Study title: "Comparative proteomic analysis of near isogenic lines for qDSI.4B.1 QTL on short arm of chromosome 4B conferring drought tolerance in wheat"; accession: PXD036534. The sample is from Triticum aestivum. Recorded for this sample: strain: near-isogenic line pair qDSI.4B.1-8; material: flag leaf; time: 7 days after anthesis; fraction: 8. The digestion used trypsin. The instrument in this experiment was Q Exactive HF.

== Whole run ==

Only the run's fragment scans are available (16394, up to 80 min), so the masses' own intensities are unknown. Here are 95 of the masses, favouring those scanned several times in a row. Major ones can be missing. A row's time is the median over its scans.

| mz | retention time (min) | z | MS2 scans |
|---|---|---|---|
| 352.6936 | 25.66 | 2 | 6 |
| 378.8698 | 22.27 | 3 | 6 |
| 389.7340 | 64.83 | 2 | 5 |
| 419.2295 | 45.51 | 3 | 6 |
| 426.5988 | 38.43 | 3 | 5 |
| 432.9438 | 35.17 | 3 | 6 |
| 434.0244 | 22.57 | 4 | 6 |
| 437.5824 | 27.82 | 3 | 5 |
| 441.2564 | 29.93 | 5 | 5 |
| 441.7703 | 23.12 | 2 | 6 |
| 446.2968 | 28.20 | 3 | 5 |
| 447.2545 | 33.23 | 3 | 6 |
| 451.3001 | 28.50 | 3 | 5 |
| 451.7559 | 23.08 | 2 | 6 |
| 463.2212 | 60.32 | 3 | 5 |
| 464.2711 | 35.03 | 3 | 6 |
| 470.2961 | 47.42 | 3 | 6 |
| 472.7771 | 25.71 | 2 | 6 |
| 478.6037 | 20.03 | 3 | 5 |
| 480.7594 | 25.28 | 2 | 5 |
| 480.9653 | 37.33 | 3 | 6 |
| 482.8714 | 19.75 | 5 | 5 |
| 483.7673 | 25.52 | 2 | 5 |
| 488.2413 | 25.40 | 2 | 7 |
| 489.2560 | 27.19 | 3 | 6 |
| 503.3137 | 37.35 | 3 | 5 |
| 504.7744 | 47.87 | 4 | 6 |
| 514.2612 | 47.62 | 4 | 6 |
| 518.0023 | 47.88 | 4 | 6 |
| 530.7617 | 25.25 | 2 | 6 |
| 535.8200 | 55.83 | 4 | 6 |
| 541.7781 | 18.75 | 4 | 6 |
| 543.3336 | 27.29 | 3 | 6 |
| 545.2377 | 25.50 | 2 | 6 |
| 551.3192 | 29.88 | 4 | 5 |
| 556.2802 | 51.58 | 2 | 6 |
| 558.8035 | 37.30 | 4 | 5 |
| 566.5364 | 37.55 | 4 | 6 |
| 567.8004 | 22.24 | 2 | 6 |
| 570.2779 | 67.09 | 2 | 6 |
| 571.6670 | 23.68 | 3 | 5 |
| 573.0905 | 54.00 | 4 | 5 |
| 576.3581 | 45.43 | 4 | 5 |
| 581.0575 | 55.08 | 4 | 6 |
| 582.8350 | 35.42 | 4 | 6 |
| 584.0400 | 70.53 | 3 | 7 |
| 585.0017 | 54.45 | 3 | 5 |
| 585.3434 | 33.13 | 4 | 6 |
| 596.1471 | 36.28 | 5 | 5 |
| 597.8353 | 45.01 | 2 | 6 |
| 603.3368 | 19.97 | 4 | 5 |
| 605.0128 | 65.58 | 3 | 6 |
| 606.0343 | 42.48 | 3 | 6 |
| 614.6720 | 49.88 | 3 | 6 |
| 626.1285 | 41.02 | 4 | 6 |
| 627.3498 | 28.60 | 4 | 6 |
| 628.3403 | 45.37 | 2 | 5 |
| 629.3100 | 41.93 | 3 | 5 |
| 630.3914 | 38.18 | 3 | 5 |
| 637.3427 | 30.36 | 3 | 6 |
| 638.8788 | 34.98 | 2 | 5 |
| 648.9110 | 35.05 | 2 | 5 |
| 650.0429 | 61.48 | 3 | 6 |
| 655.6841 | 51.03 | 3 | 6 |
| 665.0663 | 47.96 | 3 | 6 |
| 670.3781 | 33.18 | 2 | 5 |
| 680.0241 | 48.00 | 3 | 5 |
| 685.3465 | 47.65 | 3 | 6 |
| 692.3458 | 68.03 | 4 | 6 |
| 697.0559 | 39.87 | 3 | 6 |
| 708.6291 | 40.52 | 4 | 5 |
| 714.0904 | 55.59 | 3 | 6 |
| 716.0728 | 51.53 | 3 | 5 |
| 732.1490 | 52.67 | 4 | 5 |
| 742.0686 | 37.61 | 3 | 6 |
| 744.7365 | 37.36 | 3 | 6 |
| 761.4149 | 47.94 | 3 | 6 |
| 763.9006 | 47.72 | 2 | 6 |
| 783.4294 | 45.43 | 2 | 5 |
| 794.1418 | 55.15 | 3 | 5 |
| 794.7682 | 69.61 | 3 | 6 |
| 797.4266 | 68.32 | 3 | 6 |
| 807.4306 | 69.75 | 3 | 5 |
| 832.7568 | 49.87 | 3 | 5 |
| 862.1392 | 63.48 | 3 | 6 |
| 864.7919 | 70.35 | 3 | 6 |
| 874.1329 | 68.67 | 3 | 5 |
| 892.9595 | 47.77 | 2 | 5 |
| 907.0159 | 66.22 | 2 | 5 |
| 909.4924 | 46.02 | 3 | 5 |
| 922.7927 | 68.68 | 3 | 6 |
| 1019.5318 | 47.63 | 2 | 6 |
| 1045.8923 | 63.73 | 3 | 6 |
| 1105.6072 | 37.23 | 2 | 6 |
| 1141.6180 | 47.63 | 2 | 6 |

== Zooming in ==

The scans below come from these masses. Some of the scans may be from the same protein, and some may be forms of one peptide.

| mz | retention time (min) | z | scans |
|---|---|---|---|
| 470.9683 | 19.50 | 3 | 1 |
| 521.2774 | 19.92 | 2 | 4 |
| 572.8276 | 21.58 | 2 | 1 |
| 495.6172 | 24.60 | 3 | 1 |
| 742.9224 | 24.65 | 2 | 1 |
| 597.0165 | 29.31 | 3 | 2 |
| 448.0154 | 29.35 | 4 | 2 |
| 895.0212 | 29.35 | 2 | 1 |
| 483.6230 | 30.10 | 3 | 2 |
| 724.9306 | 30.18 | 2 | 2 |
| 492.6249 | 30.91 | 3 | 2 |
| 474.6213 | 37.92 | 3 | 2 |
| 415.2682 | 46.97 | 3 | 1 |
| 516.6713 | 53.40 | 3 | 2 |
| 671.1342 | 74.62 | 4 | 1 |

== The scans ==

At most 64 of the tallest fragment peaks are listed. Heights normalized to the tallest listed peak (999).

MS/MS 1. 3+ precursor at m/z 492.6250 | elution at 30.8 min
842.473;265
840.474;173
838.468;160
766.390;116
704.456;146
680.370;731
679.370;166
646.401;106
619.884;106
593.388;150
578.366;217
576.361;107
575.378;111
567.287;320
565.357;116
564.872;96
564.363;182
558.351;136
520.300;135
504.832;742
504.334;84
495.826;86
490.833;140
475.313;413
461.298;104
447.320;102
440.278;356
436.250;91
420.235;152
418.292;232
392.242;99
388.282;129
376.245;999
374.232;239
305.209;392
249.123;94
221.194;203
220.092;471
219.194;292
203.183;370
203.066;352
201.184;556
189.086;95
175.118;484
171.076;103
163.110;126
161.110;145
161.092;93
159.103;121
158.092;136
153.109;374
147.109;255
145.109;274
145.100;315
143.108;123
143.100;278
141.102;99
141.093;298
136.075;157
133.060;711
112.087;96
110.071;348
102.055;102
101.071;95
Best match: (itraq8)-AVTK(itraq8)FTSN (0.99)
Ions assigned:
842.473;265 "?"
840.474;173 "?"
838.468;160 "?"
766.390;116 "?"
704.456;146 "?"
680.370;731 "?"
679.370;166 "?"
646.401;106 "?"
619.884;106 "b6-H2O++"
593.388;150 "?"
578.366;217 "b5++"
576.361;107 "b3"
575.378;111 "?"
567.287;320 "?"
565.357;116 "?"
564.872;96 "?"
564.363;182 "?"
558.351;136 "b3-H2O"
520.300;135 "?"
504.832;742 "b4++"
504.334;84 "?"
495.826;86 "b4-H2O++"
490.833;140 "?"
475.313;413 "b2"
461.298;104 "?"
447.320;102 "a2"
440.278;356 "?"
436.250;91 "?"
420.235;152 "?"
418.292;232 "?"
392.242;99 "?"
388.282;129 "?"
376.245;999 "b1"
374.232;239 "?"
305.209;392 "intact tag"
249.123;94 "?"
221.194;203 "?"
220.092;471 "y2"
219.194;292 "?"
203.183;370 "?"
203.066;352 "y2-NH3"
201.184;556 "?"
189.086;95 "?"
175.118;484 "?"
171.076;103 "?"
163.110;126 "?"
161.110;145 "?"
161.092;93 "?"
159.103;121 "?"
158.092;136 "?"
153.109;374 "?"
147.109;255 "?"
145.109;274 "?"
145.100;315 "?"
143.108;123 "?"
143.100;278 "?"
141.102;99 "?"
141.093;298 "?"
136.075;157 "?"
133.060;711 "y1"
112.087;96 "?"
110.071;348 "?"
102.055;102 "?"
101.071;95 "?"

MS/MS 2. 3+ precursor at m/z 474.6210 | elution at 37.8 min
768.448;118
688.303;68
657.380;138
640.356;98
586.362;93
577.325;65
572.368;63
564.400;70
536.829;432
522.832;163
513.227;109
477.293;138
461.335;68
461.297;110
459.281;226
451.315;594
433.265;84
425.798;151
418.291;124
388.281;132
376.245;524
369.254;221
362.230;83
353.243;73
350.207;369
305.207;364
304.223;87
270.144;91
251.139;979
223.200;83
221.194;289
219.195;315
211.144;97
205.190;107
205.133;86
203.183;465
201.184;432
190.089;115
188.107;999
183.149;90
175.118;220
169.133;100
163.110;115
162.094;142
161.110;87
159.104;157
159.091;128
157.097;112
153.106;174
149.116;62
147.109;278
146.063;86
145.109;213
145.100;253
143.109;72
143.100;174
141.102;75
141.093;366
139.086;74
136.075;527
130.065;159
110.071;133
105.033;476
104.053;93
Best match: no confident match

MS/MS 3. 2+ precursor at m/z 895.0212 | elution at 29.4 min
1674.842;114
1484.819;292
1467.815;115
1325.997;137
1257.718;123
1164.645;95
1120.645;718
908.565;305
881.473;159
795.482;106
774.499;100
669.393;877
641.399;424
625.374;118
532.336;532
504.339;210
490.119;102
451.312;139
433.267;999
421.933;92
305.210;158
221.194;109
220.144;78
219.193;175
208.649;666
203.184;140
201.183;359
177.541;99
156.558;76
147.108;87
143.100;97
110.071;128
Best match: (itraq8)-QVHPDIGISSK(itraq8) (0.99)
Ions assigned:
1674.842;114 "?"
1484.819;292 "?"
1467.815;115 "?"
1325.997;137 "?"
1257.718;123 "?"
1164.645;95 "?"
1120.645;718 "y8"
908.565;305 "y6"
881.473;159 "b5"
795.482;106 "y5"
774.499;100 "?"
669.393;877 "b3"
641.399;424 "a3"
625.374;118 "y3"
532.336;532 "b2"
504.339;210 "a2"
490.119;102 "?"
451.312;139 "y1"
433.267;999 "b1"
421.933;92 "?"
305.210;158 "intact tag"
221.194;109 "?"
220.144;78 "?"
219.193;175 "?"
208.649;666 "?"
203.184;140 "?"
201.183;359 "?"
177.541;99 "?"
156.558;76 "?"
147.108;87 "?"
143.100;97 "?"
110.071;128 "immonium H"

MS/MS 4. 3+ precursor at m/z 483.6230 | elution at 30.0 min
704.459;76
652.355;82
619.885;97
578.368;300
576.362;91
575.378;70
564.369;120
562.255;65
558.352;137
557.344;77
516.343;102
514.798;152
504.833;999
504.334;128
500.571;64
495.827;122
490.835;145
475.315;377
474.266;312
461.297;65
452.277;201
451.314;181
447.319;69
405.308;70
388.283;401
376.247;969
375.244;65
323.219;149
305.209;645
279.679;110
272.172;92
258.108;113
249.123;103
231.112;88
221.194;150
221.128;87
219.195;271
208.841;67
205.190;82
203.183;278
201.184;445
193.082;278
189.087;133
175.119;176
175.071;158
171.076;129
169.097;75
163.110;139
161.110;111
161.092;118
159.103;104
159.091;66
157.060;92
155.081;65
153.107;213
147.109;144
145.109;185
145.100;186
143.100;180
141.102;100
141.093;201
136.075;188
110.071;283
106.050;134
Best match: (itraq8)-AVTK(itraq8)FTSS (0.99)
Ions assigned:
704.459;76 "?"
652.355;82 "?"
619.885;97 "b6-H2O++"
578.368;300 "b5++"
576.362;91 "b3"
575.378;70 "?"
564.369;120 "?"
562.255;65 "?"
558.352;137 "b3-H2O"
557.344;77 "?"
516.343;102 "?"
514.798;152 "?"
504.833;999 "b4++"
504.334;128 "?"
500.571;64 "?"
495.827;122 "b4-H2O++"
490.835;145 "?"
475.315;377 "b2"
474.266;312 "?"
461.297;65 "?"
452.277;201 "?"
451.314;181 "?"
447.319;69 "a2"
405.308;70 "?"
388.283;401 "?"
376.247;969 "b1"
375.244;65 "?"
323.219;149 "?"
305.209;645 "intact tag"
279.679;110 "?"
272.172;92 "?"
258.108;113 "?"
249.123;103 "?"
231.112;88 "?"
221.194;150 "?"
221.128;87 "?"
219.195;271 "?"
208.841;67 "?"
205.190;82 "?"
203.183;278 "?"
201.184;445 "?"
193.082;278 "y2"
189.087;133 "?"
175.119;176 "?"
175.071;158 "y2-H2O"
171.076;129 "?"
169.097;75 "?"
163.110;139 "?"
161.110;111 "?"
161.092;118 "?"
159.103;104 "?"
159.091;66 "?"
157.060;92 "?"
155.081;65 "?"
153.107;213 "?"
147.109;144 "?"
145.109;185 "?"
145.100;186 "?"
143.100;180 "?"
141.102;100 "?"
141.093;201 "?"
136.075;188 "?"
110.071;283 "?"
106.050;134 "y1"

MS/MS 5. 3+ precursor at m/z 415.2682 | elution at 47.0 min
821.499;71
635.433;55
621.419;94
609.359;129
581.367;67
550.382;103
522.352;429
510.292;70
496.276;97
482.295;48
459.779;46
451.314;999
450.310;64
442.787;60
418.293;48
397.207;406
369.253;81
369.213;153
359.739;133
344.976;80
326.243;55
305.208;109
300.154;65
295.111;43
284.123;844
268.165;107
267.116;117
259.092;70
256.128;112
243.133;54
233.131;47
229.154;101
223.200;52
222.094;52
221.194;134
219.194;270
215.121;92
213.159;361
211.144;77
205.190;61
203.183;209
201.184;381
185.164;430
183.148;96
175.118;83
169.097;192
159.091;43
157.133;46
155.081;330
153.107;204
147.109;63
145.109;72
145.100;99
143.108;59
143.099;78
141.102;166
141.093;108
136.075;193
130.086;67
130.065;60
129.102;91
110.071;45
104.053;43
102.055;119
Best match: LVLPGELAK(itraq8) (0.99)
Ions assigned:
821.499;71 "y5"
635.433;55 "y3"
621.419;94 "?"
609.359;129 "b6"
581.367;67 "a6"
550.382;103 "?"
522.352;429 "y2"
510.292;70 "?"
496.276;97 "?"
482.295;48 "?"
459.779;46 "y6++"
451.314;999 "y1"
450.310;64 "?"
442.787;60 "?"
418.293;48 "?"
397.207;406 "internal LPGE"
369.253;81 "?"
369.213;153 "?"
359.739;133 "?"
344.976;80 "?"
326.243;55 "b3"
305.208;109 "?"
300.154;65 "internal GEL"
295.111;43 "?"
284.123;844 "internal PGE"
268.165;107 "internal LPG"
267.116;117 "?"
259.092;70 "?"
256.128;112 "?"
243.133;54 "?"
233.131;47 "?"
229.154;101 "?"
223.200;52 "?"
222.094;52 "?"
221.194;134 "?"
219.194;270 "?"
215.121;92 "?"
213.159;361 "b2"
211.144;77 "?"
205.190;61 "?"
203.183;209 "?"
201.184;381 "?"
185.164;430 "a2"
183.148;96 "?"
175.118;83 "?"
169.097;192 "?"
159.091;43 "?"
157.133;46 "?"
155.081;330 "?"
153.107;204 "?"
147.109;63 "?"
145.109;72 "?"
145.100;99 "?"
143.108;59 "?"
143.099;78 "?"
141.102;166 "?"
141.093;108 "?"
136.075;193 "?"
130.086;67 "?"
130.065;60 "?"
129.102;91 "?"
110.071;45 "?"
104.053;43 "?"
102.055;119 "immonium E"

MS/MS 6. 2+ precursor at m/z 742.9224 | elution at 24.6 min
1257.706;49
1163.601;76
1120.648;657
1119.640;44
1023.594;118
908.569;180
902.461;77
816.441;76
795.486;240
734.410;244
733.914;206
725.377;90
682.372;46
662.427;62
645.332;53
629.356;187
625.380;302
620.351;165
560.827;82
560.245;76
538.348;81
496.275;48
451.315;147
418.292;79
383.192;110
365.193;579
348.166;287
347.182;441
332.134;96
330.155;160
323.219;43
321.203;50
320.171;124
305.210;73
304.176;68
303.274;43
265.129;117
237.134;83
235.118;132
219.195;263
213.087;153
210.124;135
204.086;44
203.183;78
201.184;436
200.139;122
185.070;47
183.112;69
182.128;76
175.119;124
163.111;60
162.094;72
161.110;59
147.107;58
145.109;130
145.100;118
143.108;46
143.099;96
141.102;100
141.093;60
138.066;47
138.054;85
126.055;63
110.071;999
Compared with scan 3, this peptide measures about 304.20 Da lighter. Recurring here: that scan's y1, y3, y5, y6 and y8. Shifted by that mass: scan 3's b3 to 365.19.
Best match: QVHPDIGISSK(itraq8) (0.99)
Ions assigned:
1257.706;49 "y9"
1163.601;76 "?"
1120.648;657 "y8"
1119.640;44 "?"
1023.594;118 "y7"
908.569;180 "y6"
902.461;77 "?"
816.441;76 "?"
795.486;240 "y5"
734.410;244 "parent-NH3++"
733.914;206 "parent-H2O++"
725.377;90 "?"
682.372;46 "?"
662.427;62 "?"
645.332;53 "?"
629.356;187 "y9++"
625.380;302 "y3"
620.351;165 "y9-H2O++"
560.827;82 "y8++"
560.245;76 "b5-NH3"
538.348;81 "y2"
496.275;48 "internal PDIGI"
451.315;147 "y1"
418.292;79 "?"
383.192;110 "internal PDIG"
365.193;579 "b3"
348.166;287 "b3-NH3"
347.182;441 "b3-H2O"
332.134;96 "?"
330.155;160 "?"
323.219;43 "?"
321.203;50 "?"
320.171;124 "?"
305.210;73 "intact tag"
304.176;68 "?"
303.274;43 "?"
265.129;117 "?"
237.134;83 "internal VH"
235.118;132 "internal HP"
219.195;263 "?"
213.087;153 "internal PD"
210.124;135 "b2-H2O"
204.086;44 "?"
203.183;78 "?"
201.184;436 "?"
200.139;122 "a2"
185.070;47 "?"
183.112;69 "?"
182.128;76 "?"
175.119;124 "?"
163.111;60 "?"
162.094;72 "?"
161.110;59 "?"
147.107;58 "?"
145.109;130 "?"
145.100;118 "?"
143.108;46 "?"
143.099;96 "?"
141.102;100 "?"
141.093;60 "?"
138.066;47 "?"
138.054;85 "?"
126.055;63 "?"
110.071;999 "immonium H"

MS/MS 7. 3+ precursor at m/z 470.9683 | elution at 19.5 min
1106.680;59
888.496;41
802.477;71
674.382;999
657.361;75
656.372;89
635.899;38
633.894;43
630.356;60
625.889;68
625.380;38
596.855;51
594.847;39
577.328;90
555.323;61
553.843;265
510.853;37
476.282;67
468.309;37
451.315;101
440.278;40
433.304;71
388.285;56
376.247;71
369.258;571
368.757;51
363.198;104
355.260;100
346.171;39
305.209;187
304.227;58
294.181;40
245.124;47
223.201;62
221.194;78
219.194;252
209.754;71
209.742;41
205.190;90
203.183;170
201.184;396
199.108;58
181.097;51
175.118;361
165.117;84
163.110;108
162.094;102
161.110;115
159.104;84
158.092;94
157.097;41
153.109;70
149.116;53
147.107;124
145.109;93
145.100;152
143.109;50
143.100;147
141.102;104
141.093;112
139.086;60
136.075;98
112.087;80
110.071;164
Best match: (itraq8)-K(itraq8)PTITSR (0.99)
Ions assigned:
1106.680;59 "?"
888.496;41 "?"
802.477;71 "?"
674.382;999 "y6"
657.361;75 "y6-NH3"
656.372;89 "y6-H2O"
635.899;38 "?"
633.894;43 "?"
630.356;60 "?"
625.889;68 "?"
625.380;38 "?"
596.855;51 "?"
594.847;39 "?"
577.328;90 "y5"
555.323;61 "?"
553.843;265 "?"
510.853;37 "?"
476.282;67 "y4"
468.309;37 "b3++"
451.315;101 "?"
440.278;40 "?"
433.304;71 "?"
388.285;56 "?"
376.247;71 "?"
369.258;571 "b1++"
368.757;51 "?"
363.198;104 "y3"
355.260;100 "?"
346.171;39 "y3-NH3"
305.209;187 "intact tag"
304.227;58 "?"
294.181;40 "?"
245.124;47 "y2-NH3"
223.201;62 "?"
221.194;78 "?"
219.194;252 "?"
209.754;71 "?"
209.742;41 "?"
205.190;90 "?"
203.183;170 "?"
201.184;396 "?"
199.108;58 "?"
181.097;51 "?"
175.118;361 "y1"
165.117;84 "?"
163.110;108 "?"
162.094;102 "?"
161.110;115 "?"
159.104;84 "?"
158.092;94 "y1-NH3"
157.097;41 "?"
153.109;70 "?"
149.116;53 "?"
147.107;124 "?"
145.109;93 "?"
145.100;152 "?"
143.109;50 "?"
143.100;147 "?"
141.102;104 "?"
141.093;112 "?"
139.086;60 "?"
136.075;98 "?"
112.087;80 "immonium R-NH3"
110.071;164 "?"

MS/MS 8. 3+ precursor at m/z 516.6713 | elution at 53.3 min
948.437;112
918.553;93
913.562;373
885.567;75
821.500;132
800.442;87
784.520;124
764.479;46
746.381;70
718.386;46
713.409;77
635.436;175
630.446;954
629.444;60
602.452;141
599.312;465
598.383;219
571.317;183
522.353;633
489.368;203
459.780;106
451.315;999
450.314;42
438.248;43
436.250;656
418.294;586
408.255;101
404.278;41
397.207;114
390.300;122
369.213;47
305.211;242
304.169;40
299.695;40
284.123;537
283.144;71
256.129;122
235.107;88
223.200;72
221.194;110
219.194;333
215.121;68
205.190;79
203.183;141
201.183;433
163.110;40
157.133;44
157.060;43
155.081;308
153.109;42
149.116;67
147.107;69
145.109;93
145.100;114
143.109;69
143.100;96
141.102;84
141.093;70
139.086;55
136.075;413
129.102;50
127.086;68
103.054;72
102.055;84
Compared with scan 5, this peptide measures about 304.21 Da heavier. Recurring here: scan 5's y1, y2, y3, y5 and y6++. Shifted by that mass: scan 5's b3 to 630.45, b6 to 913.56.
Best match: (itraq8)-LVLPGELAK(itraq8) (0.99)
Ions assigned:
948.437;112 "?"
918.553;93 "y6"
913.562;373 "b6"
885.567;75 "a6"
821.500;132 "y5"
800.442;87 "?"
784.520;124 "b5"
764.479;46 "y4"
746.381;70 "?"
718.386;46 "?"
713.409;77 "?"
635.436;175 "y3"
630.446;954 "b3"
629.444;60 "?"
602.452;141 "a3"
599.312;465 "?"
598.383;219 "?"
571.317;183 "?"
522.353;633 "y2"
489.368;203 "a2"
459.780;106 "y6++"
451.315;999 "y1"
450.314;42 "?"
438.248;43 "?"
436.250;656 "?"
418.294;586 "b1"
408.255;101 "?"
404.278;41 "?"
397.207;114 "internal LPGE"
390.300;122 "a1"
369.213;47 "?"
305.211;242 "intact tag"
304.169;40 "?"
299.695;40 "?"
284.123;537 "internal PGE"
283.144;71 "?"
256.129;122 "?"
235.107;88 "?"
223.200;72 "?"
221.194;110 "?"
219.194;333 "?"
215.121;68 "?"
205.190;79 "?"
203.183;141 "?"
201.183;433 "?"
163.110;40 "?"
157.133;44 "?"
157.060;43 "?"
155.081;308 "internal PG"
153.109;42 "?"
149.116;67 "?"
147.107;69 "?"
145.109;93 "?"
145.100;114 "?"
143.109;69 "?"
143.100;96 "?"
141.102;84 "?"
141.093;70 "?"
139.086;55 "?"
136.075;413 "?"
129.102;50 "?"
127.086;68 "internal PG-CO"
103.054;72 "?"
102.055;84 "immonium E"
Probably co-isolated: (itraq8)-MYFSDFK(itraq8) (3+), giving y2 598.38, b2 599.31, y3 713.41, b3 746.38, y4 800.44, b5 948.44

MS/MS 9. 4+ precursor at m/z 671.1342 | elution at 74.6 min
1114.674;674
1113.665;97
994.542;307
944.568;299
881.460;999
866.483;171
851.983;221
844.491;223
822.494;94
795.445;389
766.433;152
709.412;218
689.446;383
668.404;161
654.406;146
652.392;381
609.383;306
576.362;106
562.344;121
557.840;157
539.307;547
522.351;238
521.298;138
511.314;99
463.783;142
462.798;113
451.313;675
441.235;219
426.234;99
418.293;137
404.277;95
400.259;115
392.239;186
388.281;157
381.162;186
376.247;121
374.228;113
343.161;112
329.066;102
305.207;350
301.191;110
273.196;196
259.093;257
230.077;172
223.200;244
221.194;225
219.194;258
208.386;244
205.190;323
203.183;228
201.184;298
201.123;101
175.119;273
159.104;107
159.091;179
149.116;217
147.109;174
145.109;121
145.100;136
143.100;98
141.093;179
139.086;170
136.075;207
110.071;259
Best match: (itraq8)-SFINDIFEK(itraq8)LAGESAK(itraq8) (0.99)
Ions assigned:
1114.674;674 "?"
1113.665;97 "?"
994.542;307 "b6"
944.568;299 "?"
881.460;999 "b5"
866.483;171 "y6"
851.983;221 "b9++"
844.491;223 "y10++"
822.494;94 "internal IFEK(itraq8)"
795.445;389 "y5"
766.433;152 "b4"
709.412;218 "internal FEK(itraq8)"
689.446;383 "?"
668.404;161 "?"
654.406;146 "?"
652.392;381 "b3"
609.383;306 "y3"
576.362;106 "?"
562.344;121 "?"
557.840;157 "?"
539.307;547 "b2"
522.351;238 "y2"
521.298;138 "b2-H2O"
511.314;99 "a2"
463.783;142 "?"
462.798;113 "?"
451.313;675 "y1"
441.235;219 "?"
426.234;99 "?"
418.293;137 "?"
404.277;95 "?"
400.259;115 "?"
392.239;186 "b1"
388.281;157 "?"
381.162;186 "?"
376.247;121 "?"
374.228;113 "?"
343.161;112 "internal IND"
329.066;102 "?"
305.207;350 "?"
301.191;110 "?"
273.196;196 "?"
259.093;257 "?"
230.077;172 "?"
223.200;244 "?"
221.194;225 "?"
219.194;258 "?"
208.386;244 "?"
205.190;323 "?"
203.183;228 "?"
201.184;298 "?"
201.123;101 "?"
175.119;273 "?"
159.104;107 "?"
159.091;179 "?"
149.116;217 "?"
147.109;174 "?"
145.109;121 "?"
145.100;136 "?"
143.100;98 "?"
141.093;179 "?"
139.086;170 "?"
136.075;207 "?"
110.071;259 "?"

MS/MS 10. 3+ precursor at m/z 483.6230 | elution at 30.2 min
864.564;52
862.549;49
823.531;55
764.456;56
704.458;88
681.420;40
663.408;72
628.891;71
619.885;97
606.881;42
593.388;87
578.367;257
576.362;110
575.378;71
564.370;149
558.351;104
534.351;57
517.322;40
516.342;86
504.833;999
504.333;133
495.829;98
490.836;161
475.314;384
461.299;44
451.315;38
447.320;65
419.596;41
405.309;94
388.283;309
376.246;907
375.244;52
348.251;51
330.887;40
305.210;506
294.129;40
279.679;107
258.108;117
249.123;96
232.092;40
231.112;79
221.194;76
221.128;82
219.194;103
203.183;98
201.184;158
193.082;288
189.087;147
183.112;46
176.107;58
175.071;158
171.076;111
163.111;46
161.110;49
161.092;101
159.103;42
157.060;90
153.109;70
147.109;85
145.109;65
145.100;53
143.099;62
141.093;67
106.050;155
The same precursor as scan 4 and at about the same time. The peaks in common include that scan's b1, b2, b3, b4++, b5++, y1 and y2.
Best match: (itraq8)-AVTK(itraq8)FTSS (0.99)
Ions assigned:
864.564;52 "?"
862.549;49 "?"
823.531;55 "?"
764.456;56 "?"
704.458;88 "?"
681.420;40 "internal TK(itraq8)F"
663.408;72 "b7-H2O++"
628.891;71 "b6++"
619.885;97 "b6-H2O++"
606.881;42 "?"
593.388;87 "?"
578.367;257 "b5++"
576.362;110 "b3"
575.378;71 "?"
564.370;149 "?"
558.351;104 "b3-H2O"
534.351;57 "internal TK(itraq8)"
517.322;40 "?"
516.342;86 "internal TK(itraq8)-H2O"
504.833;999 "b4++"
504.333;133 "?"
495.829;98 "b4-H2O++"
490.836;161 "?"
475.314;384 "b2"
461.299;44 "?"
451.315;38 "?"
447.320;65 "a2"
419.596;41 "?"
405.309;94 "?"
388.283;309 "?"
376.246;907 "b1"
375.244;52 "?"
348.251;51 "a1"
330.887;40 "?"
305.210;506 "intact tag"
294.129;40 "y3"
279.679;107 "?"
258.108;117 "?"
249.123;96 "internal FT"
232.092;40 "?"
231.112;79 "internal FT-H2O"
221.194;76 "?"
221.128;82 "internal FT-CO"
219.194;103 "?"
203.183;98 "?"
201.184;158 "?"
193.082;288 "y2"
189.087;147 "internal TS"
183.112;46 "?"
176.107;58 "?"
175.071;158 "y2-H2O"
171.076;111 "internal TS-H2O"
163.111;46 "?"
161.110;49 "?"
161.092;101 "internal TS-CO"
159.103;42 "?"
157.060;90 "?"
153.109;70 "?"
147.109;85 "?"
145.109;65 "?"
145.100;53 "?"
143.099;62 "?"
141.093;67 "?"
106.050;155 "y1"

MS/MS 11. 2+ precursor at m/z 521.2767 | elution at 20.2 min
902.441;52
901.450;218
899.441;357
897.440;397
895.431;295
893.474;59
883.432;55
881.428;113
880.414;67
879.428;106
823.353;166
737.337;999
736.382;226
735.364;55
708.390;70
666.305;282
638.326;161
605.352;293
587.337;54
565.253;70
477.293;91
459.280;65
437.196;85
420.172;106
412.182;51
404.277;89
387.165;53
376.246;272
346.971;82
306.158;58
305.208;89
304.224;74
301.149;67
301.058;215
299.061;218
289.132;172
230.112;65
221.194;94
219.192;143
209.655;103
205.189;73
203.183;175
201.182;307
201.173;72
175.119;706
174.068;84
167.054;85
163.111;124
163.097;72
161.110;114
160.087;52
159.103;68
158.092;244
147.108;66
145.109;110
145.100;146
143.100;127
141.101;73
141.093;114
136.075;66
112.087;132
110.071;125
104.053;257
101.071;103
Best match: (itraq8)-AAGTMMR (0.25)
Ions assigned:
902.441;52 "?"
901.450;218 "?"
899.441;357 "?"
897.440;397 "?"
895.431;295 "?"
893.474;59 "?"
883.432;55 "?"
881.428;113 "?"
880.414;67 "?"
879.428;106 "?"
823.353;166 "?"
737.337;999 "?"
736.382;226 "b5"
735.364;55 "?"
708.390;70 "?"
666.305;282 "y6"
638.326;161 "?"
605.352;293 "b4"
587.337;54 "b4-H2O"
565.253;70 "?"
477.293;91 "?"
459.280;65 "?"
437.196;85 "y3"
420.172;106 "y3-NH3"
412.182;51 "?"
404.277;89 "?"
387.165;53 "?"
376.246;272 "b1"
346.971;82 "?"
306.158;58 "y2"
305.208;89 "?"
304.224;74 "?"
301.149;67 "?"
301.058;215 "?"
299.061;218 "?"
289.132;172 "y2-NH3"
230.112;65 "internal AGT"
221.194;94 "?"
219.192;143 "?"
209.655;103 "?"
205.189;73 "?"
203.183;175 "?"
201.182;307 "?"
201.173;72 "?"
175.119;706 "y1"
174.068;84 "?"
167.054;85 "?"
163.111;124 "?"
163.097;72 "?"
161.110;114 "?"
160.087;52 "?"
159.103;68 "?"
158.092;244 "y1-NH3"
147.108;66 "?"
145.109;110 "?"
145.100;146 "?"
143.100;127 "?"
141.101;73 "?"
141.093;114 "?"
136.075;66 "?"
112.087;132 "immonium R-NH3"
110.071;125 "?"
104.053;257 "immonium M"
101.071;103 "?"

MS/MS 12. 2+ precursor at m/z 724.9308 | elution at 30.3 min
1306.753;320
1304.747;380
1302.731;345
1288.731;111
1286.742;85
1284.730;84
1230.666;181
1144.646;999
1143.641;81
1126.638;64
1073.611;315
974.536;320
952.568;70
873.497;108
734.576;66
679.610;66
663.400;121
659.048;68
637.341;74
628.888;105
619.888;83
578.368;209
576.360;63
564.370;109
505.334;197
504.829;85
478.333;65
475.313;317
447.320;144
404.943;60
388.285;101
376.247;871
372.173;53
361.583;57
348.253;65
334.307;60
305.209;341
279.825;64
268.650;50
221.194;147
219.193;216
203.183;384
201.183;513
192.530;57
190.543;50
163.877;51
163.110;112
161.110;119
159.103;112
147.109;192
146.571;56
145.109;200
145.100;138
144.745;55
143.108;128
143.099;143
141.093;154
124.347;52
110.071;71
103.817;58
Same neutral mass as scan 4, in a different charge state and at about the same time. Recurring here: scan 4's b1, b2, b3, b4++ and b5++.
Best match: (itraq8)-AVTK(itraq8)FTSS (0.95)
Ions assigned:
1306.753;320 "?"
1304.747;380 "?"
1302.731;345 "?"
1288.731;111 "?"
1286.742;85 "?"
1284.730;84 "?"
1230.666;181 "?"
1144.646;999 "?"
1143.641;81 "?"
1126.638;64 "?"
1073.611;315 "y7"
974.536;320 "y6"
952.568;70 "?"
873.497;108 "y5"
734.576;66 "?"
679.610;66 "?"
663.400;121 "b7-H2O++"
659.048;68 "?"
637.341;74 "?"
628.888;105 "b6++"
619.888;83 "b6-H2O++"
578.368;209 "b5++"
576.360;63 "b3"
564.370;109 "?"
505.334;197 "?"
504.829;85 "b4++"
478.333;65 "?"
475.313;317 "b2"
447.320;144 "a2"
404.943;60 "?"
388.285;101 "?"
376.247;871 "b1"
372.173;53 "?"
361.583;57 "?"
348.253;65 "a1"
334.307;60 "?"
305.209;341 "intact tag"
279.825;64 "?"
268.650;50 "?"
221.194;147 "?"
219.193;216 "?"
203.183;384 "?"
201.183;513 "?"
192.530;57 "?"
190.543;50 "?"
163.877;51 "?"
163.110;112 "?"
161.110;119 "?"
159.103;112 "?"
147.109;192 "?"
146.571;56 "?"
145.109;200 "?"
145.100;138 "?"
144.745;55 "?"
143.108;128 "?"
143.099;143 "?"
141.093;154 "?"
124.347;52 "?"
110.071;71 "?"
103.817;58 "?"

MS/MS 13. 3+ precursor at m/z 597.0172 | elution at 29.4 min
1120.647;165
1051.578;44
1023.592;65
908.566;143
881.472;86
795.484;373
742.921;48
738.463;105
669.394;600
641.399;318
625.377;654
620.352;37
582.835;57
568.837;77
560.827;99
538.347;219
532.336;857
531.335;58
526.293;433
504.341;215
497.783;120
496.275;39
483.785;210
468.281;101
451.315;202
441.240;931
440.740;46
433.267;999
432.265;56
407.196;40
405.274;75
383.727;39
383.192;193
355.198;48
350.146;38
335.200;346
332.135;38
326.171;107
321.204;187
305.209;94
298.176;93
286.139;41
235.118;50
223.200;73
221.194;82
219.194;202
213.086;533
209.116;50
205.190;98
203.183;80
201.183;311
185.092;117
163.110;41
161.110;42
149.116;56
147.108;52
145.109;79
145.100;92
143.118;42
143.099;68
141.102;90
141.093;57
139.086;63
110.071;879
Same neutral mass as scan 3, at another charge and at about the same time. The peaks in common include that scan's b2, b3, b5, y1, y3, y5, y6 and y8.
Best match: (itraq8)-QVHPDIGISSK(itraq8) (0.99)
Ions assigned:
1120.647;165 "y8"
1051.578;44 "b7"
1023.592;65 "y7"
908.566;143 "y6"
881.472;86 "b5"
795.484;373 "y5"
742.921;48 "?"
738.463;105 "y4"
669.394;600 "b3"
641.399;318 "a3"
625.377;654 "y3"
620.352;37 "y9-H2O++"
582.835;57 "b8++"
568.837;77 "?"
560.827;99 "y8++"
538.347;219 "y2"
532.336;857 "b2"
531.335;58 "?"
526.293;433 "b7++"
504.341;215 "a2"
497.783;120 "b6++"
496.275;39 "internal PDIGI"
483.785;210 "?"
468.281;101 "?"
451.315;202 "y1"
441.240;931 "b5++"
440.740;46 "?"
433.267;999 "b1"
432.265;56 "?"
407.196;40 "?"
405.274;75 "a1"
383.727;39 "b4++"
383.192;193 "internal PDIG"
355.198;48 "?"
350.146;38 "internal HPD"
335.200;346 "b3++"
332.135;38 "?"
326.171;107 "internal PDI"
321.204;187 "?"
305.209;94 "intact tag"
298.176;93 "?"
286.139;41 "internal DIG"
235.118;50 "internal HP"
223.200;73 "?"
221.194;82 "?"
219.194;202 "?"
213.086;533 "internal PD"
209.116;50 "?"
205.190;98 "?"
203.183;80 "?"
201.183;311 "?"
185.092;117 "internal PD-CO"
163.110;41 "?"
161.110;42 "?"
149.116;56 "?"
147.108;52 "?"
145.109;79 "?"
145.100;92 "?"
143.118;42 "?"
143.099;68 "?"
141.102;90 "?"
141.093;57 "?"
139.086;63 "?"
110.071;879 "immonium H"

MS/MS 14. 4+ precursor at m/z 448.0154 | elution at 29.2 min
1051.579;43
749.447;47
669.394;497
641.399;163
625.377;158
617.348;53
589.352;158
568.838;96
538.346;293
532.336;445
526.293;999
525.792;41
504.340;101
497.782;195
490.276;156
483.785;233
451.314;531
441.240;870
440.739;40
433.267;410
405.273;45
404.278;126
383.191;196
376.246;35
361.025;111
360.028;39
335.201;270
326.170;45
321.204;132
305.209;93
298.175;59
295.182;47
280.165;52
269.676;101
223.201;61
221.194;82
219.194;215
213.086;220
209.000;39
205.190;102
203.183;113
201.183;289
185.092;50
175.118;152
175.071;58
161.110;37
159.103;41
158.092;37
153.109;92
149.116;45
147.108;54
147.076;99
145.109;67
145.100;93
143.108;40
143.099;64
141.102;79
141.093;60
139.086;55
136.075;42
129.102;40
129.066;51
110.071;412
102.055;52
Same neutral mass as scan 13, in a different charge state and at about the same time. Recurring here: that scan's b3++, b5++, b6++, b7, b7++, y1, y2 and y3.
Best match: (itraq8)-QVHPDIGISSK(itraq8) (0.99)
Ions assigned:
1051.579;43 "b7"
749.447;47 "?"
669.394;497 "b3"
641.399;163 "a3"
625.377;158 "y3"
617.348;53 "b9-H2O++"
589.352;158 "?"
568.838;96 "?"
538.346;293 "y2"
532.336;445 "b2"
526.293;999 "b7++"
525.792;41 "?"
504.340;101 "a2"
497.782;195 "b6++"
490.276;156 "?"
483.785;233 "?"
451.314;531 "y1"
441.240;870 "b5++"
440.739;40 "?"
433.267;410 "b1"
405.273;45 "a1"
404.278;126 "?"
383.191;196 "internal PDIG"
376.246;35 "?"
361.025;111 "?"
360.028;39 "?"
335.201;270 "b3++"
326.170;45 "internal PDI"
321.204;132 "?"
305.209;93 "intact tag"
298.175;59 "?"
295.182;47 "?"
280.165;52 "?"
269.676;101 "y2++"
223.201;61 "?"
221.194;82 "?"
219.194;215 "?"
213.086;220 "internal PD"
209.000;39 "?"
205.190;102 "?"
203.183;113 "?"
201.183;289 "?"
185.092;50 "internal PD-CO"
175.118;152 "?"
175.071;58 "internal SS"
161.110;37 "?"
159.103;41 "?"
158.092;37 "?"
153.109;92 "?"
149.116;45 "?"
147.108;54 "?"
147.076;99 "internal SS-CO"
145.109;67 "?"
145.100;93 "?"
143.108;40 "?"
143.099;64 "?"
141.102;79 "?"
141.093;60 "?"
139.086;55 "?"
136.075;42 "?"
129.102;40 "?"
129.066;51 "?"
110.071;412 "immonium H"
102.055;52 "?"

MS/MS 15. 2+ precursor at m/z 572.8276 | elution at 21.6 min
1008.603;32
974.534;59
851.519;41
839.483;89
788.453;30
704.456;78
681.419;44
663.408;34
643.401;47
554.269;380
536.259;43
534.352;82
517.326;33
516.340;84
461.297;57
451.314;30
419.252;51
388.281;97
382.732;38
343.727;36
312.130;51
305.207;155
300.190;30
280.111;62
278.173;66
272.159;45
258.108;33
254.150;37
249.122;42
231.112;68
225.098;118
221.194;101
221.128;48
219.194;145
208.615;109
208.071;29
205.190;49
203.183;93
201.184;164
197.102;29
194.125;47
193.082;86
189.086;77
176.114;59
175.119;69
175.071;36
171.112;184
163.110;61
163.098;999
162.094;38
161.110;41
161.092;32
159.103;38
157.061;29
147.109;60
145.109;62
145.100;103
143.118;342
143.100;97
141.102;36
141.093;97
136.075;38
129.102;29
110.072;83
Against scan 12, the neutral mass is about 304.21 Da lighter. Shared peaks include that scan's y6. Shifted by that mass: that scan's b2 to 171.11, b3 to 272.16.
Best match: AVTK(itraq8)FTSS (0.65)
Ions assigned:
1008.603;32 "?"
974.534;59 "y6"
851.519;41 "b5"
839.483;89 "?"
788.453;30 "?"
704.456;78 "b4"
681.419;44 "?"
663.408;34 "?"
643.401;47 "?"
554.269;380 "?"
536.259;43 "?"
534.352;82 "?"
517.326;33 "?"
516.340;84 "?"
461.297;57 "?"
451.314;30 "?"
419.252;51 "?"
388.281;97 "?"
382.732;38 "?"
343.727;36 "b4-H2O++"
312.130;51 "?"
305.207;155 "?"
300.190;30 "?"
280.111;62 "?"
278.173;66 "?"
272.159;45 "b3"
258.108;33 "?"
254.150;37 "b3-H2O"
249.122;42 "?"
231.112;68 "?"
225.098;118 "?"
221.194;101 "?"
221.128;48 "?"
219.194;145 "?"
208.615;109 "?"
208.071;29 "?"
205.190;49 "?"
203.183;93 "?"
201.184;164 "?"
197.102;29 "?"
194.125;47 "?"
193.082;86 "y2"
189.086;77 "?"
176.114;59 "?"
175.119;69 "?"
175.071;36 "y2-H2O"
171.112;184 "b2"
163.110;61 "?"
163.098;999 "?"
162.094;38 "?"
161.110;41 "?"
161.092;32 "?"
159.103;38 "?"
157.061;29 "?"
147.109;60 "?"
145.109;62 "?"
145.100;103 "?"
143.118;342 "a2"
143.100;97 "?"
141.102;36 "?"
141.093;97 "?"
136.075;38 "?"
129.102;29 "?"
110.072;83 "?"

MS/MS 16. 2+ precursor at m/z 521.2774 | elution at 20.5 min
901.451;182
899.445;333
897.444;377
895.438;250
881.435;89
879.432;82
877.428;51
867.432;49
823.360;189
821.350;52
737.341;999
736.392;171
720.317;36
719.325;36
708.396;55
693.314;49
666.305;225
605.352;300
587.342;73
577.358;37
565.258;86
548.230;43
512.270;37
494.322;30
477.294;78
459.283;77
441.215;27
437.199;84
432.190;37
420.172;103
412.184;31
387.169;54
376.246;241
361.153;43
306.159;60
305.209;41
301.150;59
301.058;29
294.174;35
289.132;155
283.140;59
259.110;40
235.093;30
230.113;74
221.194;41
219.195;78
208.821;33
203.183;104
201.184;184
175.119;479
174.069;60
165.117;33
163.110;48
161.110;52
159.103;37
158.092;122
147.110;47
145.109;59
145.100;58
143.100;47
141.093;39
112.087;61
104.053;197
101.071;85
Best match: (itraq8)-AAGTMMR (0.25)
Ions assigned:
901.451;182 "?"
899.445;333 "?"
897.444;377 "?"
895.438;250 "?"
881.435;89 "?"
879.432;82 "?"
877.428;51 "?"
867.432;49 "b6"
823.360;189 "?"
821.350;52 "?"
737.341;999 "?"
736.392;171 "b5"
720.317;36 "?"
719.325;36 "?"
708.396;55 "a5"
693.314;49 "?"
666.305;225 "y6"
605.352;300 "b4"
587.342;73 "b4-H2O"
577.358;37 "a4"
565.258;86 "?"
548.230;43 "?"
512.270;37 "parent-H2O++"
494.322;30 "?"
477.294;78 "?"
459.283;77 "?"
441.215;27 "?"
437.199;84 "y3"
432.190;37 "?"
420.172;103 "y3-NH3"
412.184;31 "?"
387.169;54 "?"
376.246;241 "b1"
361.153;43 "internal AGTM"
306.159;60 "y2"
305.209;41 "intact tag"
301.150;59 "?"
301.058;29 "?"
294.174;35 "?"
289.132;155 "y2-NH3"
283.140;59 "?"
259.110;40 "?"
235.093;30 "?"
230.113;74 "internal AGT"
221.194;41 "?"
219.195;78 "?"
208.821;33 "?"
203.183;104 "?"
201.184;184 "?"
175.119;479 "y1"
174.069;60 "?"
165.117;33 "?"
163.110;48 "?"
161.110;52 "?"
159.103;37 "?"
158.092;122 "y1-NH3"
147.110;47 "?"
145.109;59 "?"
145.100;58 "?"
143.100;47 "?"
141.093;39 "?"
112.087;61 "immonium R-NH3"
104.053;197 "immonium M"
101.071;85 "?"

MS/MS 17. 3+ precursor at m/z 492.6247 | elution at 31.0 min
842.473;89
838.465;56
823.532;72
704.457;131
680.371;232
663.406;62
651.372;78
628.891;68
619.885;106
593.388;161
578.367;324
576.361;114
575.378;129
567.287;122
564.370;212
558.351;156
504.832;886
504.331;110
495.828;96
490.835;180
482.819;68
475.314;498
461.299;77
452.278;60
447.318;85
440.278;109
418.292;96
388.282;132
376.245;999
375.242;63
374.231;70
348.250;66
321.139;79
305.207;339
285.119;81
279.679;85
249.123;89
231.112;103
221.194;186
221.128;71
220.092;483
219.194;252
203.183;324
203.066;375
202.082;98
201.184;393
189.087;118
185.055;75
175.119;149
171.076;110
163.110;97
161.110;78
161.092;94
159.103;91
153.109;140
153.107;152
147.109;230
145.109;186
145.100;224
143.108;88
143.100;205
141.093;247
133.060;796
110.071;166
The same precursor as scan 1 and at about the same time. The peaks in common include that scan's b1, b2, b3, b4++, b5++, y1 and y2.
Best match: (itraq8)-AVTK(itraq8)FTSN (0.99)
Ions assigned:
842.473;89 "?"
838.465;56 "?"
823.532;72 "?"
704.457;131 "?"
680.371;232 "?"
663.406;62 "b7-H2O++"
651.372;78 "?"
628.891;68 "b6++"
619.885;106 "b6-H2O++"
593.388;161 "?"
578.367;324 "b5++"
576.361;114 "b3"
575.378;129 "?"
567.287;122 "?"
564.370;212 "?"
558.351;156 "b3-H2O"
504.832;886 "b4++"
504.331;110 "?"
495.828;96 "b4-H2O++"
490.835;180 "?"
482.819;68 "?"
475.314;498 "b2"
461.299;77 "?"
452.278;60 "?"
447.318;85 "a2"
440.278;109 "?"
418.292;96 "?"
388.282;132 "?"
376.245;999 "b1"
375.242;63 "?"
374.231;70 "?"
348.250;66 "a1"
321.139;79 "y3"
305.207;339 "?"
285.119;81 "?"
279.679;85 "?"
249.123;89 "internal FT"
231.112;103 "internal FT-H2O"
221.194;186 "?"
221.128;71 "internal FT-CO"
220.092;483 "y2"
219.194;252 "?"
203.183;324 "?"
203.066;375 "y2-NH3"
202.082;98 "y2-H2O"
201.184;393 "?"
189.087;118 "internal TS"
185.055;75 "?"
175.119;149 "?"
171.076;110 "internal TS-H2O"
163.110;97 "?"
161.110;78 "?"
161.092;94 "internal TS-CO"
159.103;91 "?"
153.109;140 "?"
153.107;152 "?"
147.109;230 "?"
145.109;186 "?"
145.100;224 "?"
143.108;88 "?"
143.100;205 "?"
141.093;247 "?"
133.060;796 "y1"
110.071;166 "?"

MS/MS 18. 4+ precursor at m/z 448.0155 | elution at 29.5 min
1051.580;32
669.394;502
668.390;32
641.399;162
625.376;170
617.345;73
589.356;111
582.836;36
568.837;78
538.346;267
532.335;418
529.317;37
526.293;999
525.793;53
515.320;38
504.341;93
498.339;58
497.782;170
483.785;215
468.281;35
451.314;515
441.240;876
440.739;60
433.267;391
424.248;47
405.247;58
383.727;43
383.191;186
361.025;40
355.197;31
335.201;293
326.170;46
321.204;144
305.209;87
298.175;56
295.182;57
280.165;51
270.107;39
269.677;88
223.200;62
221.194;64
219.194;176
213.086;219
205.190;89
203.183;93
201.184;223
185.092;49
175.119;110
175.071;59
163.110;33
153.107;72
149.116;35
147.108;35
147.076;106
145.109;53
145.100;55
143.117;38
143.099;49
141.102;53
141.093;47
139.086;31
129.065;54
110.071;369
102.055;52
The same precursor as scan 14 and at about the same time. Recurring here: scan 14's b5++, b6++, b7, b7++, y1, y2, y2++ and y3.
Best match: (itraq8)-QVHPDIGISSK(itraq8) (0.99)
Ions assigned:
1051.580;32 "b7"
669.394;502 "b3"
668.390;32 "?"
641.399;162 "a3"
625.376;170 "y3"
617.345;73 "b9-H2O++"
589.356;111 "?"
582.836;36 "b8++"
568.837;78 "?"
538.346;267 "y2"
532.335;418 "b2"
529.317;37 "?"
526.293;999 "b7++"
525.793;53 "?"
515.320;38 "?"
504.341;93 "a2"
498.339;58 "?"
497.782;170 "b6++"
483.785;215 "?"
468.281;35 "?"
451.314;515 "y1"
441.240;876 "b5++"
440.739;60 "?"
433.267;391 "b1"
424.248;47 "?"
405.247;58 "?"
383.727;43 "b4++"
383.191;186 "internal PDIG"
361.025;40 "?"
355.197;31 "?"
335.201;293 "b3++"
326.170;46 "internal PDI"
321.204;144 "?"
305.209;87 "intact tag"
298.175;56 "?"
295.182;57 "?"
280.165;51 "?"
270.107;39 "?"
269.677;88 "y2++"
223.200;62 "?"
221.194;64 "?"
219.194;176 "?"
213.086;219 "internal PD"
205.190;89 "?"
203.183;93 "?"
201.184;223 "?"
185.092;49 "internal PD-CO"
175.119;110 "?"
175.071;59 "internal SS"
163.110;33 "?"
153.107;72 "?"
149.116;35 "?"
147.108;35 "?"
147.076;106 "internal SS-CO"
145.109;53 "?"
145.100;55 "?"
143.117;38 "?"
143.099;49 "?"
141.102;53 "?"
141.093;47 "?"
139.086;31 "?"
129.065;54 "?"
110.071;369 "immonium H"
102.055;52 "?"

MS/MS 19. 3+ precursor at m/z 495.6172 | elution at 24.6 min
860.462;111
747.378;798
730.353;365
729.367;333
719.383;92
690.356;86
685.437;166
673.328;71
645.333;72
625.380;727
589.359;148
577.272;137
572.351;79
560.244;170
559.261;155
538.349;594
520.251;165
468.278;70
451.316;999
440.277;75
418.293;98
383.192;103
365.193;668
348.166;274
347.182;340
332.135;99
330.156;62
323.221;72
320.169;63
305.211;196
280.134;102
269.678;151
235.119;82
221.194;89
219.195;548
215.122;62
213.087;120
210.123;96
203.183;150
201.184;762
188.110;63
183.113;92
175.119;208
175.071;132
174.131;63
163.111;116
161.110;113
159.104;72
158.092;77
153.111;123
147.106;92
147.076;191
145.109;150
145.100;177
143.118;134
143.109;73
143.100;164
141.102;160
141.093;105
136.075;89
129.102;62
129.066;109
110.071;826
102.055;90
The same neutral mass as scan 6, at another charge and at about the same time. The peaks in common include that scan's b3, y1, y2 and y3.
Best match: QVHPDIGISSK(itraq8) (0.99)
Ions assigned:
860.462;111 "b8"
747.378;798 "b7"
730.353;365 "b7-NH3"
729.367;333 "b7-H2O"
719.383;92 "a7"
690.356;86 "b6"
685.437;166 "?"
673.328;71 "b6-NH3"
645.333;72 "?"
625.380;727 "y3"
589.359;148 "?"
577.272;137 "b5"
572.351;79 "?"
560.244;170 "b5-NH3"
559.261;155 "b5-H2O"
538.349;594 "y2"
520.251;165 "?"
468.278;70 "?"
451.316;999 "y1"
440.277;75 "?"
418.293;98 "?"
383.192;103 "internal PDIG"
365.193;668 "b3"
348.166;274 "b3-NH3"
347.182;340 "b3-H2O"
332.135;99 "?"
330.156;62 "?"
323.221;72 "?"
320.169;63 "?"
305.211;196 "intact tag"
280.134;102 "b5-H2O++"
269.678;151 "y2++"
235.119;82 "internal HP"
221.194;89 "?"
219.195;548 "?"
215.122;62 "?"
213.087;120 "internal PD"
210.123;96 "b2-H2O"
203.183;150 "?"
201.184;762 "?"
188.110;63 "?"
183.113;92 "?"
175.119;208 "?"
175.071;132 "internal SS"
174.131;63 "?"
163.111;116 "?"
161.110;113 "?"
159.104;72 "?"
158.092;77 "?"
153.111;123 "?"
147.106;92 "?"
147.076;191 "internal SS-CO"
145.109;150 "?"
145.100;177 "?"
143.118;134 "?"
143.109;73 "?"
143.100;164 "?"
141.102;160 "?"
141.093;105 "?"
136.075;89 "?"
129.102;62 "?"
129.066;109 "?"
110.071;826 "immonium H"
102.055;90 "?"

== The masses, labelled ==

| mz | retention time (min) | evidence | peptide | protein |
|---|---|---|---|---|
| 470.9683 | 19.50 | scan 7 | (itraq8)-K(itraq8)PTITSR | Histone H2B.2 (P05621) (or a close relative) |
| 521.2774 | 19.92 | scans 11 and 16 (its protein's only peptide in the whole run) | (itraq8)-AAGTMMR (only a guess) | J domain-containing protein (A0A9R1MCX4), if the peptide is right (rests on one peptide) |
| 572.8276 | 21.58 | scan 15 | AVTK(itraq8)FTSS (uncertain) | Histone H2B.2 (P05621), if the peptide is right |
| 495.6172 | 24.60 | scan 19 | QVHPDIGISSK(itraq8) | Histone H2B.2 (P05621) (or a close relative) |
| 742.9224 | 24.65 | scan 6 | QVHPDIGISSK(itraq8) | Histone H2B.2 (P05621) (or a close relative) |
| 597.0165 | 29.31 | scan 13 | (itraq8)-QVHPDIGISSK(itraq8) | Histone H2B.2 (P05621) (or a close relative) |
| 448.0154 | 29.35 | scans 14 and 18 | (itraq8)-QVHPDIGISSK(itraq8) | Histone H2B.2 (P05621) (or a close relative) |
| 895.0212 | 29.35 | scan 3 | (itraq8)-QVHPDIGISSK(itraq8) | Histone H2B.2 (P05621) (or a close relative) |
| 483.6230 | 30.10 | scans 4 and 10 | (itraq8)-AVTK(itraq8)FTSS | Histone H2B.2 (P05621) |
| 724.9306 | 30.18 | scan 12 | (itraq8)-AVTK(itraq8)FTSS | Histone H2B.2 (P05621) |
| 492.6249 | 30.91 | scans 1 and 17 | (itraq8)-AVTK(itraq8)FTSN | a variant or close relative of Histone H2B.2 (P05621) |
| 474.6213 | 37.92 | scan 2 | unknown | - |
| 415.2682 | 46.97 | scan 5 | LVLPGELAK(itraq8) | Histone H2B.2 (P05621) (or a close relative) |
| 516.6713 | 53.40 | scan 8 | (itraq8)-LVLPGELAK(itraq8) | Histone H2B.2 (P05621) (or a close relative) |
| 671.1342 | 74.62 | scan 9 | (itraq8)-SFINDIFEK(itraq8)LAGESAK(itraq8) | Histone H2B.2 (P05621) (or a close relative) |

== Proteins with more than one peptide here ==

- Scans 1, 3, 4, 5, 6, 7, 8, 9, 10, 12, 13, 14, 17, 18 and 19: 6 peptides of Histone H2B.2 (P05621) or of its close relatives. Scan 15 may belong here too.